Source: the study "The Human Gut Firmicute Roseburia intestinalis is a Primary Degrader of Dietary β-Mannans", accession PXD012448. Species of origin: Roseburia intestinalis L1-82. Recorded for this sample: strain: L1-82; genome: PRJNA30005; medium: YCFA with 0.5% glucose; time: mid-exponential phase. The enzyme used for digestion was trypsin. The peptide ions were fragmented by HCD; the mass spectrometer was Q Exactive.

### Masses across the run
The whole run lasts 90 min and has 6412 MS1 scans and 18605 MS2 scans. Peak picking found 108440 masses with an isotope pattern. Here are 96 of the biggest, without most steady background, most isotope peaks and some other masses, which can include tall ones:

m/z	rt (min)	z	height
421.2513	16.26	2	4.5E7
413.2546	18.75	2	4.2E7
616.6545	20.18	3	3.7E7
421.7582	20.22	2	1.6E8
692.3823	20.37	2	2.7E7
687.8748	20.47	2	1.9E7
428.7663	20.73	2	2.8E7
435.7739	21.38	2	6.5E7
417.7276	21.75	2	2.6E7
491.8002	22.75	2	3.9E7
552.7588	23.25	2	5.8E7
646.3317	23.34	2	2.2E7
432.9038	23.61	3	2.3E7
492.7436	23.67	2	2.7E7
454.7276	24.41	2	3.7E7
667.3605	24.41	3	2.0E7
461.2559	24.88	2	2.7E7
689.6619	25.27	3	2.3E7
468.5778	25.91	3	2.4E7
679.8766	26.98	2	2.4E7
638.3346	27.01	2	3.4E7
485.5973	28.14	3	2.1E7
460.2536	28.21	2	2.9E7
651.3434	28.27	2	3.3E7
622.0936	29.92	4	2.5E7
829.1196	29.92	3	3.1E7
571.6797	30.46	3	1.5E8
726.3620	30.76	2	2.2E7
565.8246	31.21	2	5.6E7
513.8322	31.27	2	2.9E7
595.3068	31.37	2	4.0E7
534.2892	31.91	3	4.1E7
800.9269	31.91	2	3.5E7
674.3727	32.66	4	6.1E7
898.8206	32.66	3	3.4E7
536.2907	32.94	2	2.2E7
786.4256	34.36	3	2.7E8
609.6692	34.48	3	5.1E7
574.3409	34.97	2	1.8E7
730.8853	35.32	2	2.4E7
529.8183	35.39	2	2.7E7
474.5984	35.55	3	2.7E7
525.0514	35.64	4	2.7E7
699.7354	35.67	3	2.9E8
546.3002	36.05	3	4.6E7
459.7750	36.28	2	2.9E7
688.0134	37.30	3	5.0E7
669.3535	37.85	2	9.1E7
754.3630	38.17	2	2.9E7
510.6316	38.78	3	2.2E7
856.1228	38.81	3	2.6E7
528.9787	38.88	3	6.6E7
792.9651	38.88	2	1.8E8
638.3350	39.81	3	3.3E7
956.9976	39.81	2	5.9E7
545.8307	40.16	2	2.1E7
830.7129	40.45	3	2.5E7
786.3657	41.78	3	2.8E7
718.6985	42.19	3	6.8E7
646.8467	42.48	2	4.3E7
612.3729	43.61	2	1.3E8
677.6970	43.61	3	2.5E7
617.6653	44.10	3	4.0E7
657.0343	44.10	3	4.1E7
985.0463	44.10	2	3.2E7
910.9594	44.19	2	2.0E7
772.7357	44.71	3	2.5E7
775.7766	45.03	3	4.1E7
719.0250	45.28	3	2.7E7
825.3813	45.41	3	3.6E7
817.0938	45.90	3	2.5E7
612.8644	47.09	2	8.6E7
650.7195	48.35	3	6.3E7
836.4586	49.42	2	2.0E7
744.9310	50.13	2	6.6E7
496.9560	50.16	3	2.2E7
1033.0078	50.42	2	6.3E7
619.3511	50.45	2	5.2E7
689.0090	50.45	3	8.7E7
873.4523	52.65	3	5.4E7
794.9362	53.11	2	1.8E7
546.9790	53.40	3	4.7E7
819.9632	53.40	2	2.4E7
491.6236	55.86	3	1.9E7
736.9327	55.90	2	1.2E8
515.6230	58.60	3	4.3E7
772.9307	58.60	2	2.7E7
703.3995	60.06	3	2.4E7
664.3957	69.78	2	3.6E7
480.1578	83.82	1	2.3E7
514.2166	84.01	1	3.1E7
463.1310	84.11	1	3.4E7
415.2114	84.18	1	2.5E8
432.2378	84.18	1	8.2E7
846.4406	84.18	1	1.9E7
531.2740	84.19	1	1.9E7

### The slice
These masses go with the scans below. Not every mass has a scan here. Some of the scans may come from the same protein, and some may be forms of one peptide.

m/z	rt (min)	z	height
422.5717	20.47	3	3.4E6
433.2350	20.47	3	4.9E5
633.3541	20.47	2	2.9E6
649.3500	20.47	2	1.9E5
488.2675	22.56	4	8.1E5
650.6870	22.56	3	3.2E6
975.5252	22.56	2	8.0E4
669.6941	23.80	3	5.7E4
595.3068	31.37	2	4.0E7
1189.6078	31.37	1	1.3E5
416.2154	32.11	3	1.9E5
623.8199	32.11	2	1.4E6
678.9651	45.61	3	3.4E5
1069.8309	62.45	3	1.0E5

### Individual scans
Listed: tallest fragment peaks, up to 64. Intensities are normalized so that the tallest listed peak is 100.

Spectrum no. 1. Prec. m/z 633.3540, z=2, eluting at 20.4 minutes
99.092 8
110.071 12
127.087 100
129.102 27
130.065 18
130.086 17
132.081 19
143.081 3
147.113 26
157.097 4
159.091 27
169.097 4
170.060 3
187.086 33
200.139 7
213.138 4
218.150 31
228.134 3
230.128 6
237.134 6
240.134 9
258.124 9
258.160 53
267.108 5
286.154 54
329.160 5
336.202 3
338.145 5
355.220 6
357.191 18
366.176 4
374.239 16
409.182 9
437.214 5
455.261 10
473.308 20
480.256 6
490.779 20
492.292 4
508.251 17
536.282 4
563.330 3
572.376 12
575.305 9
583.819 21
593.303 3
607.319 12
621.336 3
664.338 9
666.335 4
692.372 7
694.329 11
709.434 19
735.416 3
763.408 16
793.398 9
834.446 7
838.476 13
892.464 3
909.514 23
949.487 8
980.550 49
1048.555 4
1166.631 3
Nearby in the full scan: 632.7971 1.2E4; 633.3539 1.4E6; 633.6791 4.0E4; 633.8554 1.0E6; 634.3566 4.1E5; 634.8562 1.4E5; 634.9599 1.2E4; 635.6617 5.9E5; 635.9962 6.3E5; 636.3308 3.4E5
What it could be:
* VWAAEHVVGVAK (99%)
Ions assigned: 110.071 Imm-H; 129.102 y1-H2O; 130.086 y1-NH3; 143.081 internal AA; 147.113 y1; 157.097 internal VG; 159.091 Imm-W; 200.139 y2-H2O; 218.150 y2; 228.134 internal GVA; 230.128 internal WA-CO; 237.134 internal HV; 258.124 internal WA; 258.160 a2; 267.108 internal EH; 286.154 b2; 329.160 internal WAA; 336.202 internal HVV; 338.145 internal AEH; 355.220 y7²⁺; 357.191 b3; 366.176 internal EHV; 374.239 y4; 409.182 internal AAEH; 437.214 internal AEHV; 455.261 y9²⁺; 473.308 y5; 490.779 y10²⁺; 572.376 y6; 575.305 y11-NH3²⁺; 583.819 y11²⁺; 666.335 a6; 694.329 b6; 709.434 y7; 793.398 b7; 838.476 y8; 892.464 b8; 909.514 y9; 949.487 b9; 980.550 y10; 1048.555 b10; 1166.631 y11

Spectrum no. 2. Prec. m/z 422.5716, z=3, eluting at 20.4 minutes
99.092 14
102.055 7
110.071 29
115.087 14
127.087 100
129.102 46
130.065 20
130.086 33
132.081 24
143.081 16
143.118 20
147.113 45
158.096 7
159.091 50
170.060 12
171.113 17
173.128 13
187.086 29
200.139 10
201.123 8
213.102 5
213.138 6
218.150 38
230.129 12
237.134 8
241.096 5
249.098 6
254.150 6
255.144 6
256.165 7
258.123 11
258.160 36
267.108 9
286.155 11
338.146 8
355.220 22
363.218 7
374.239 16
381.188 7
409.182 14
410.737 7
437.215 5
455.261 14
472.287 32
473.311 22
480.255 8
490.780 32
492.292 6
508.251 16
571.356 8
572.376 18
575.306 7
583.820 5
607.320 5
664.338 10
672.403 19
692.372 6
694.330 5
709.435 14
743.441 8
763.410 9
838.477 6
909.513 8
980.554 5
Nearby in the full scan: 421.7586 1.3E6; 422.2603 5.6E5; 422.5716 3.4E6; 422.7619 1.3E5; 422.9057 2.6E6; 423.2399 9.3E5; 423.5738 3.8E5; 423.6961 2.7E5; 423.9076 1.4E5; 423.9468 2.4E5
Same neutral mass as scan 1, at another charge and at about the same time. Shared peaks include scan 1's y7, y7²⁺, y8, y9, y9²⁺, y10, y10²⁺ and y11²⁺.
What it could be:
* VWAAEHVVGVAK (99%)
Ions assigned: 102.055 Imm-E; 110.071 Imm-H; 115.087 internal AA-CO; 129.102 y1-H2O; 130.086 y1-NH3; 143.081 internal AA; 147.113 y1; 159.091 Imm-W; 200.139 y2-H2O; 201.123 y2-NH3; 218.150 y2; 230.129 internal WA-CO; 237.134 internal HV; 249.098 internal EH-H2O; 256.165 internal VVG; 258.123 internal WA; 258.160 a2; 267.108 internal EH; 286.155 b2; 338.146 internal AEH; 355.220 y7²⁺; 374.239 y4; 409.182 internal AAEH; 410.737 y8-H2O²⁺; 437.215 internal AEHV; 455.261 y9²⁺; 473.311 y5; 490.780 y10²⁺; 572.376 y6; 575.306 y11-NH3²⁺; 583.820 y11²⁺; 694.330 b6; 709.435 y7; 838.477 y8; 909.513 y9; 980.554 y10
Further peaks fit a co-eluting peptide: VATVSLPR, 2+, precursor 421.76. Ions: 171.113 b2; 472.287 y4; 571.356 y5; 672.403 y6; 743.441 y7

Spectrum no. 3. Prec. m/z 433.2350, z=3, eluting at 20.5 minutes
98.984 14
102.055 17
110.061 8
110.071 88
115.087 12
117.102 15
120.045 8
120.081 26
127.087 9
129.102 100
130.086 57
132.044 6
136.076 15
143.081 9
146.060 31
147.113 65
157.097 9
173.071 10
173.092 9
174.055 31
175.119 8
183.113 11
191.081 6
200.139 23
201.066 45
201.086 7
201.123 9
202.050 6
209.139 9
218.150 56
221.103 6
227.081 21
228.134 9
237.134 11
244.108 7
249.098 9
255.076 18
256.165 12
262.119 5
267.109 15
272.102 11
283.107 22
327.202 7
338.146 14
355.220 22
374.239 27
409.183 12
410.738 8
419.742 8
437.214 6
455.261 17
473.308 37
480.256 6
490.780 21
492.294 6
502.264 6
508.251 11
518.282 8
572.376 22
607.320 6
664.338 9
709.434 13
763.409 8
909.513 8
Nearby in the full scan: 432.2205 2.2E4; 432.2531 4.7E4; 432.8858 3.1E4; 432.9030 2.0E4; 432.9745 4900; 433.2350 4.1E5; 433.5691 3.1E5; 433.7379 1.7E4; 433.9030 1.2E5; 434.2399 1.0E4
Relative to scan 1, this peptide measures about 31.99 Da heavier. Recurring here: that scan's y4, y5, y6, y7, y7²⁺, y9, y9²⁺ and y10²⁺.
What it could be:
* VW[Dioxidation]AAEHVVGVAK (90%)
Ions assigned: 102.055 Imm-E; 110.071 Imm-H; 129.102 y1-H2O; 130.086 y1-NH3; 147.113 y1; 200.139 y2-H2O; 201.123 y2-NH3; 218.150 y2; 228.134 internal GVA; 256.165 internal VVG; 327.202 internal VGVA; 338.146 internal AEH; 355.220 y7²⁺; 374.239 y4; 409.183 internal AAEH; 410.738 y8-H2O²⁺; 419.742 y8²⁺; 437.214 internal AEHV; 455.261 y9²⁺; 473.308 y5; 490.780 y10²⁺; 572.376 y6; 709.434 y7; 909.513 y9

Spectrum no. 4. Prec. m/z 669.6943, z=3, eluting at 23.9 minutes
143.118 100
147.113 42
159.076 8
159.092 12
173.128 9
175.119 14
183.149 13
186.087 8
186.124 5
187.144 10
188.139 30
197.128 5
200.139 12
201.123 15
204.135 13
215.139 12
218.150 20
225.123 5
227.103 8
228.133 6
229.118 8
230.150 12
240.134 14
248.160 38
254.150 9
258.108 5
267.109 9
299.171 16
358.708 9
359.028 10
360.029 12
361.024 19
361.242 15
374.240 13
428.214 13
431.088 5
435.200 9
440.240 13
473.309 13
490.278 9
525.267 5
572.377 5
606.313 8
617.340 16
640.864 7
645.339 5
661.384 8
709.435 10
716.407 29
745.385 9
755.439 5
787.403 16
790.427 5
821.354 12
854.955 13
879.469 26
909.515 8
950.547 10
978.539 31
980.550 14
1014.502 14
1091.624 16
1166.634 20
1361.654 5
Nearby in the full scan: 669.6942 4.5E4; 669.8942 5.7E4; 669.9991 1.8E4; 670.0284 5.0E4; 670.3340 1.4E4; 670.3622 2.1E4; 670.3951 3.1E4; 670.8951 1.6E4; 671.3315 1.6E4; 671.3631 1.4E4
Against scan 1, the neutral mass is about 741.37 Da heavier. Shared peaks include that scan's y2, y4, y5, y6, y7, y9, y10 and y11.
What it could be:
* [Carbamidomethyl]-LQEGEKVWAAEHVVGVAK (75%)
Ions assigned: 143.118 a1; 147.113 y1; 159.092 Imm-W; 200.139 y2-H2O; 201.123 y2-NH3; 218.150 y2; 228.133 internal GVA; 299.171 b2; 374.240 y4; 428.214 b3; 473.309 y5; 572.377 y6; 709.435 y7; 790.427 y15²⁺; 854.955 y16²⁺; 909.515 y9; 980.550 y10; 1166.634 y11

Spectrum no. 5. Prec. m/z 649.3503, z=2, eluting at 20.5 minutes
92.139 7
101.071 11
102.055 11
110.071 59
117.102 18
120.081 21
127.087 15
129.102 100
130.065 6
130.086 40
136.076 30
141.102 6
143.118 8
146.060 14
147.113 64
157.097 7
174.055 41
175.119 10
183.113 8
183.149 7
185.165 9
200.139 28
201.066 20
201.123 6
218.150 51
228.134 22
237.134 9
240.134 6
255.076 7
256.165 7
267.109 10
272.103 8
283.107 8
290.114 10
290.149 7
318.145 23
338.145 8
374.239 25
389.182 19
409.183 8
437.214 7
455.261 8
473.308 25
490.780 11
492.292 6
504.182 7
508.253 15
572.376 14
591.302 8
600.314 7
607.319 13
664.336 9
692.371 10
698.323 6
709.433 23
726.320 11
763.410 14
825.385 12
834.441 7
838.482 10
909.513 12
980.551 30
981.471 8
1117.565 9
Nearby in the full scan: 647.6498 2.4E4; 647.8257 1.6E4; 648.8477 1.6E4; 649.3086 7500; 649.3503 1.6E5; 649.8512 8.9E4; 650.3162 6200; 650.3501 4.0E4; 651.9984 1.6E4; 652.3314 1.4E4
Same neutral mass as scan 3, at another charge and at about the same time. Recurring here: scan 3's y2, y4, y5, y6, y7, y9, y9²⁺ and y10²⁺.
What it could be:
* VW[Dioxidation]AAEHVVGVAK (90%)
Ions assigned: 102.055 Imm-E; 110.071 Imm-H; 129.102 y1-H2O; 130.086 y1-NH3; 147.113 y1; 157.097 internal VG; 200.139 y2-H2O; 201.123 y2-NH3; 218.150 y2; 228.134 internal GVA; 237.134 internal HV; 256.165 internal VVG; 267.109 internal EH; 290.114 internal W[Dioxidation]A; 290.149 a2; 318.145 b2; 338.145 internal AEH; 374.239 y4; 389.182 b3; 409.183 internal AAEH; 437.214 internal AEHV; 455.261 y9²⁺; 473.308 y5; 490.780 y10²⁺; 572.376 y6; 591.302 y11-NH3²⁺; 698.323 a6; 709.433 y7; 726.320 b6; 825.385 b7; 838.482 y8; 909.513 y9; 980.551 y10; 981.471 b9

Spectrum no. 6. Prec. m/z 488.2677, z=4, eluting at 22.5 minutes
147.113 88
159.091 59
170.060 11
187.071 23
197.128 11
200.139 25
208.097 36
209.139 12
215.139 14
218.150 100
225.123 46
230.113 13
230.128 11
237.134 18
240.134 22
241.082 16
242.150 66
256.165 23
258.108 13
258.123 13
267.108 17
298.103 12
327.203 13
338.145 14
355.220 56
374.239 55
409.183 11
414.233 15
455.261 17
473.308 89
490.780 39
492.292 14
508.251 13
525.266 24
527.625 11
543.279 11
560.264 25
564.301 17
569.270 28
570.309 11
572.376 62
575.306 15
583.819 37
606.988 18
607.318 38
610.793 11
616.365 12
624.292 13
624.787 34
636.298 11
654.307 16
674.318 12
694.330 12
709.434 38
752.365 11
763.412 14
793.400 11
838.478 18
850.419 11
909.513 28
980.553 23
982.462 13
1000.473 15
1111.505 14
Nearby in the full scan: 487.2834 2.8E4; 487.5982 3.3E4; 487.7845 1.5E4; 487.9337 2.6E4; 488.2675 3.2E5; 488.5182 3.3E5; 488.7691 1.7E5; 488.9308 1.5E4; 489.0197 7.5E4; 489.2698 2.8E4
Compared with scan 1, this peptide measures about 684.35 Da heavier. Shared peaks include scan 1's y7, y7²⁺, y8, y9, y9²⁺, y10, y10²⁺ and y11²⁺.
What it could be:
* LQEGEKVWAAEHVVGVAK (99%)
Ions assigned: 147.113 y1; 159.091 Imm-W; 187.071 internal EG; 200.139 y2-H2O; 209.139 internal HV-CO; 218.150 y2; 225.123 b2-NH3; 230.113 internal QE-CO; 230.128 internal WA-CO; 237.134 internal HV; 242.150 b2; 256.165 internal VVG; 258.108 internal QE; 258.123 internal WA; 267.108 internal EH; 327.203 internal VGVA; 338.145 internal AEH; 355.220 y7²⁺; 374.239 y4; 409.183 internal AAEH; 414.233 internal GEKV; 455.261 y9²⁺; 473.308 y5; 490.780 y10²⁺; 570.309 y16³⁺; 572.376 y6; 575.306 y11-NH3²⁺; 583.819 y11²⁺; 709.434 y7; 838.478 y8; 909.513 y9; 980.553 y10

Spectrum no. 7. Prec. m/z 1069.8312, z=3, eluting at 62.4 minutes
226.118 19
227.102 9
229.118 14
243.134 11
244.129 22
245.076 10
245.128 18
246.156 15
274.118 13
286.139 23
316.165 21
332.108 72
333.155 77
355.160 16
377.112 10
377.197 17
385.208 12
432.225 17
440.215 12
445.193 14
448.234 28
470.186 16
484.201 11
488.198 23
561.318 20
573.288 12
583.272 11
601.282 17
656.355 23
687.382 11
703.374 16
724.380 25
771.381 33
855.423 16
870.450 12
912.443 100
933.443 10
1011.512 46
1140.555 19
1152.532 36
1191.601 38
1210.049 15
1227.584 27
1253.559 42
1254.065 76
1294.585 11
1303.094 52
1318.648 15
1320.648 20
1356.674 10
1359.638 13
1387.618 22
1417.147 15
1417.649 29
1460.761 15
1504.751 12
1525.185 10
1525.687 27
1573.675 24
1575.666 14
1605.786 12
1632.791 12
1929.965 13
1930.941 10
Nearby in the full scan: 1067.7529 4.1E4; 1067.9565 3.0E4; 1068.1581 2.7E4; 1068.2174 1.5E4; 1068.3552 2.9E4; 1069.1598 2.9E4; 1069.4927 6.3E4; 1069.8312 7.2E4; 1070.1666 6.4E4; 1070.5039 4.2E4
What it could be:
* GVSEDIVSDLRANFEGEC[Carbamidomethyl]SEVGMYLAMAR picked at isotope +2 (99%)
Ions assigned: 226.118 b3-H2O; 229.118 internal DI; 244.129 b3; 245.076 internal ED; 246.156 y2; 286.139 internal EVG; 332.108 internal SED; 333.155 internal ANF; 355.160 b4-H2O; 377.112 internal EC[Carbamidomethyl]S; 377.197 y3; 445.193 internal SEDI; 448.234 y4; 470.186 b5-H2O; 488.198 b5; 561.318 y5; 573.288 a6; 583.272 b6-H2O; 601.282 b6; 724.380 y6; 855.423 y7; 912.443 y8; 1011.512 y9; 1140.555 y10; 1152.532 y20²⁺; 1210.049 y21²⁺; 1227.584 y11; 1253.559 y22²⁺; 1254.065 y22²⁺ 13C; 1294.585 y23-NH3²⁺; 1303.094 y23²⁺; 1356.674 b13; 1359.638 y24²⁺; 1387.618 y12; 1417.147 y25²⁺; 1417.649 y25²⁺ 13C; 1525.185 y27²⁺; 1525.687 y27²⁺ 13C; 1573.675 y14; 1632.791 b15

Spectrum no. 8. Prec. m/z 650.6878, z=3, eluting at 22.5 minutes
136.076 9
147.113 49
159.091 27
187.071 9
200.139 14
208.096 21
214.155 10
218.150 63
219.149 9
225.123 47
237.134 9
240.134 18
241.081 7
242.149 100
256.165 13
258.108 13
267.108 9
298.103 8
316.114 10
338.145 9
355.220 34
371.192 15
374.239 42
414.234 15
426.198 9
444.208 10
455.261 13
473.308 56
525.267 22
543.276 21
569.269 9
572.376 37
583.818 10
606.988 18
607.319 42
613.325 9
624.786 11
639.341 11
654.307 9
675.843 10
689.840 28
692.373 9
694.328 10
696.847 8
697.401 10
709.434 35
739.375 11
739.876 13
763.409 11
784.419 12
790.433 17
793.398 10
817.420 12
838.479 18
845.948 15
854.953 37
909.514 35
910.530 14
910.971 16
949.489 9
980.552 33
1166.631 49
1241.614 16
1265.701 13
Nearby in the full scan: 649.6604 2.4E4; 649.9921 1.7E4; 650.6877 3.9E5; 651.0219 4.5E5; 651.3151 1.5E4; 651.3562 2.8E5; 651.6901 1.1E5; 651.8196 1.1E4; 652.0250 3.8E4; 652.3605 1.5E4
The same neutral mass as scan 6, at another charge and at about the same time. The peaks in common include that scan's y6, y7, y7²⁺, y8, y9, y9²⁺, y10 and y11²⁺.
What it could be:
* LQEGEKVWAAEHVVGVAK (99%)
Ions assigned: 147.113 y1; 159.091 Imm-W; 187.071 internal EG; 200.139 y2-H2O; 214.155 a2; 218.150 y2; 225.123 b2-NH3; 237.134 internal HV; 242.149 b2; 256.165 internal VVG; 258.108 internal QE; 267.108 internal EH; 298.103 internal EGE-H2O; 316.114 internal EGE; 338.145 internal AEH; 355.220 y7²⁺; 371.192 b3; 374.239 y4; 414.234 internal GEKV; 444.208 internal EGEK; 455.261 y9²⁺; 473.308 y5; 572.376 y6; 583.818 y11²⁺; 689.840 b12²⁺; 697.401 y13²⁺; 709.434 y7; 739.375 b13²⁺; 739.876 b13²⁺ 13C; 784.419 b7; 790.433 y15²⁺; 817.420 b15²⁺; 838.479 y8; 845.948 y16-H2O²⁺; 854.953 y16²⁺; 909.514 y9; 980.552 y10; 1166.631 y11; 1241.614 b11; 1265.701 y12

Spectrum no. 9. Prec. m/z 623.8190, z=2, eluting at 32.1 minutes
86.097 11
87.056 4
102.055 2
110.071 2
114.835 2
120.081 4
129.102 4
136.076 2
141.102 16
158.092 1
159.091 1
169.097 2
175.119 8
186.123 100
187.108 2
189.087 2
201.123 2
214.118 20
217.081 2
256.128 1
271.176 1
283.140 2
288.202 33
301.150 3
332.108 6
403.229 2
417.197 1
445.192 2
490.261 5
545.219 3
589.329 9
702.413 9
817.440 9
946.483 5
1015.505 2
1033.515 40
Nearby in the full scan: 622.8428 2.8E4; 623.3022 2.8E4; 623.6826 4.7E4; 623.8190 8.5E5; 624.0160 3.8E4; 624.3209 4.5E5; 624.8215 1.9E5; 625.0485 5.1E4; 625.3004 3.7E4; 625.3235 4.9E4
What it could be:
* [Carbamidomethyl]-GVSEDIVSDLR (65%)
Ions assigned: 86.097 Imm-L/I; 87.056 a1; 102.055 Imm-E; 158.092 y1-NH3; 169.097 internal VS-H2O; 175.119 y1; 186.123 a2; 187.108 internal VS; 189.087 internal SE-CO; 214.118 b2; 217.081 internal SE; 271.176 y2-NH3; 283.140 b3-H2O; 288.202 y2; 301.150 b3; 332.108 internal SED; 403.229 y3; 445.192 internal SEDI; 490.261 y4; 545.219 b5; 589.329 y5; 702.413 y6; 817.440 y7; 946.483 y8; 1015.505 y9-H2O; 1033.515 y9

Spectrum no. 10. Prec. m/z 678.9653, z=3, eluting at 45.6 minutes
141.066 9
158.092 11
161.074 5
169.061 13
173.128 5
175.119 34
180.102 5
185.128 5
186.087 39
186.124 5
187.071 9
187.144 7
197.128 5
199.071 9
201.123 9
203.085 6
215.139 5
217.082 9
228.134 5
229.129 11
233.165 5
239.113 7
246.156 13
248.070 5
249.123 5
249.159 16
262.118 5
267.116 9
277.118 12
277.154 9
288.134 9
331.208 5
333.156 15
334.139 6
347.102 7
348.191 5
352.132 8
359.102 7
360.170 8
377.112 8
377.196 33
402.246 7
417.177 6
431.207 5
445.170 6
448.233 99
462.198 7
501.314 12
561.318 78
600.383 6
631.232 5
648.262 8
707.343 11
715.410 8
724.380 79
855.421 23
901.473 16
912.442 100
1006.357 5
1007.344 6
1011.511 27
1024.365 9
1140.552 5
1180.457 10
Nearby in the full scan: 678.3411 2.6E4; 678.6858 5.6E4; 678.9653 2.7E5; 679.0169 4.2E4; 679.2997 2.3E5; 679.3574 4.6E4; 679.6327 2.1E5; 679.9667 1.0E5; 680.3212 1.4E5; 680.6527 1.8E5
What it could be:
* ANFEGEC[Carbamidomethyl]SEVGMYLAMAR (99%)
Ions assigned: 158.092 a2; 169.061 b2-NH3; 175.119 y1; 185.128 internal LA; 186.087 b2; 187.071 internal EG; 199.071 internal SE-H2O; 203.085 internal AM; 217.082 internal SE; 229.129 y2-NH3; 246.156 y2; 248.070 internal C[Carbamidomethyl]S; 249.123 internal FE-CO; 249.159 internal YL-CO; 262.118 internal NF; 277.118 internal FE; 277.154 internal YL; 333.156 b3; 334.139 internal FEG; 347.102 internal GEC[Carbamidomethyl]; 348.191 internal YLA; 352.132 internal GMY; 359.102 internal EC[Carbamidomethyl]S-H2O; 360.170 y3-NH3; 377.112 internal EC[Carbamidomethyl]S; 377.196 y3; 417.177 internal EVGM; 431.207 y4-NH3; 445.170 b4-NH3; 448.233 y4; 462.198 b4; 561.318 y5; 631.232 b6-NH3; 648.262 b6; 724.380 y6; 855.421 y7; 912.442 y8; 1006.357 b9-H2O; 1007.344 b9-NH3; 1011.511 y9; 1024.365 b9; 1140.552 y10; 1180.457 b11

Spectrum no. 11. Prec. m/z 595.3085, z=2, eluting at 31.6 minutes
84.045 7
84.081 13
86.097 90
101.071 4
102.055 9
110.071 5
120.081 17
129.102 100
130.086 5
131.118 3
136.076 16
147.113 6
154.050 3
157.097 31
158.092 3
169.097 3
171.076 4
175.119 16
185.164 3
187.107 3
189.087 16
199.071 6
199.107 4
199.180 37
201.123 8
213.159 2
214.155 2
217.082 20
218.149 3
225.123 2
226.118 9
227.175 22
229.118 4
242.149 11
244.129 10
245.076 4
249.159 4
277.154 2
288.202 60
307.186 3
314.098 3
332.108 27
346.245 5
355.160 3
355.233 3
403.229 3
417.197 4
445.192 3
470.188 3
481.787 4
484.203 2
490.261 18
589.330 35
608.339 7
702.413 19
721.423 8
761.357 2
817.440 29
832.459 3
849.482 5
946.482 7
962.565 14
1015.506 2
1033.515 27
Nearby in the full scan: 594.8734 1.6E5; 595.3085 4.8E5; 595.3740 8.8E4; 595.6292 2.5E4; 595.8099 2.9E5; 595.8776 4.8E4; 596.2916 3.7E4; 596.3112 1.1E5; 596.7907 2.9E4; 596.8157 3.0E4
What it could be:
* GVSEDIVSDLR (99%)
Ions assigned: 84.045 Imm-E-H2O; 86.097 Imm-L/I; 102.055 Imm-E; 129.102 a2; 157.097 b2; 158.092 y1-NH3; 169.097 internal VS-H2O; 175.119 y1; 185.164 internal IV-CO; 187.107 internal VS; 189.087 internal SE-CO; 199.071 internal SE-H2O; 201.123 internal DI-CO; 213.159 internal IV; 217.082 internal SE; 226.118 b3-H2O; 229.118 internal DI; 244.129 b3; 245.076 internal ED; 288.202 y2; 314.098 internal SED-H2O; 332.108 internal SED; 355.160 b4-H2O; 403.229 y3; 445.192 internal SEDI; 470.188 b5-H2O; 490.261 y4; 589.330 y5; 702.413 y6; 817.440 y7; 946.482 y8; 1033.515 y9

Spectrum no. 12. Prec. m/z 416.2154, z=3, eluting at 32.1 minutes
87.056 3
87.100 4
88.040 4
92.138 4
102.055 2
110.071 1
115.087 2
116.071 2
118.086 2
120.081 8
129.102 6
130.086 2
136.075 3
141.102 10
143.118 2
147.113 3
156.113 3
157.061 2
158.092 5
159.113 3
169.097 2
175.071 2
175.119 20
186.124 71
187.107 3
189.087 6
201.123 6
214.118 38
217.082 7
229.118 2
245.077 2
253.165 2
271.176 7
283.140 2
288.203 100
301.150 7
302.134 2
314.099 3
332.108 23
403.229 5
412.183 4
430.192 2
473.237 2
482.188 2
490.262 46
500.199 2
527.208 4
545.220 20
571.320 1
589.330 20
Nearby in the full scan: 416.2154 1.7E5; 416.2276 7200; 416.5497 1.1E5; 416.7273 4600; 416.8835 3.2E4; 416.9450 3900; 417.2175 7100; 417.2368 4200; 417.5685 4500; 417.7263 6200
Compared with scan 11, the neutral mass is about 57.02 Da heavier. The peaks in common include scan 11's y1, y2, y3, y4 and y5. Shifted by that mass: scan 11's b2 to 214.118, b3 to 301.150.
What it could be:
* [Carbamidomethyl]-GVSEDIVSDLR (70%)
Ions assigned: 87.056 a1; 88.040 Imm-D; 102.055 Imm-E; 158.092 y1-NH3; 159.113 internal VS-CO; 169.097 internal VS-H2O; 175.119 y1; 186.124 a2; 187.107 internal VS; 189.087 internal SE-CO; 201.123 internal DI-CO; 214.118 b2; 217.082 internal SE; 229.118 internal DI; 245.077 internal ED; 271.176 y2-NH3; 283.140 b3-H2O; 288.203 y2; 301.150 b3; 302.134 internal VSD; 314.099 internal SED-H2O; 332.108 internal SED; 403.229 y3; 412.183 b4-H2O; 430.192 b4; 473.237 y4-NH3; 490.262 y4; 527.208 b5-H2O; 545.220 b5; 571.320 y5-H2O; 589.330 y5

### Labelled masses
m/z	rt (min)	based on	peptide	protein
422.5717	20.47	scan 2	VWAAEHVVGVAK	rbr3A
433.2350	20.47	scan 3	VW[Dioxidation]AAEHVVGVAK	rbr3A
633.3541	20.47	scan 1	VWAAEHVVGVAK	rbr3A
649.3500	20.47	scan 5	VW[Dioxidation]AAEHVVGVAK	rbr3A
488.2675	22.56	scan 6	LQEGEKVWAAEHVVGVAK	rbr3A
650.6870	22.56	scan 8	LQEGEKVWAAEHVVGVAK	rbr3A
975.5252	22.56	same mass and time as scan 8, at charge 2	LQEGEKVWAAEHVVGVAK	rbr3A
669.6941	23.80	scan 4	[Carbamidomethyl]-LQEGEKVWAAEHVVGVAK (uncertain)	rbr3A, if the peptide is right
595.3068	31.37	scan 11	GVSEDIVSDLR	rbr3A
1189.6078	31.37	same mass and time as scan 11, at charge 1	GVSEDIVSDLR	rbr3A
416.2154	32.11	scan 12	[Carbamidomethyl]-GVSEDIVSDLR (uncertain)	rbr3A, if the peptide is right
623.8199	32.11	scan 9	[Carbamidomethyl]-GVSEDIVSDLR (uncertain)	rbr3A, if the peptide is right
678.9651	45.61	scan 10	ANFEGEC[Carbamidomethyl]SEVGMYLAMAR	rbr3A
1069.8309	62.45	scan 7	GVSEDIVSDLRANFEGEC[Carbamidomethyl]SEVGMYLAMAR picked at isotope +2	rbr3A

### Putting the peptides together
- Scans 1, 2, 3, 5, 6, 7, 8, 10 and 11: 5 peptides of Reverse rubrerythrin-1 (rbr3A, C7GAM0). These scans cover residues 34-80 of its 180 residues. Scans 4, 9 and 12 may belong here too.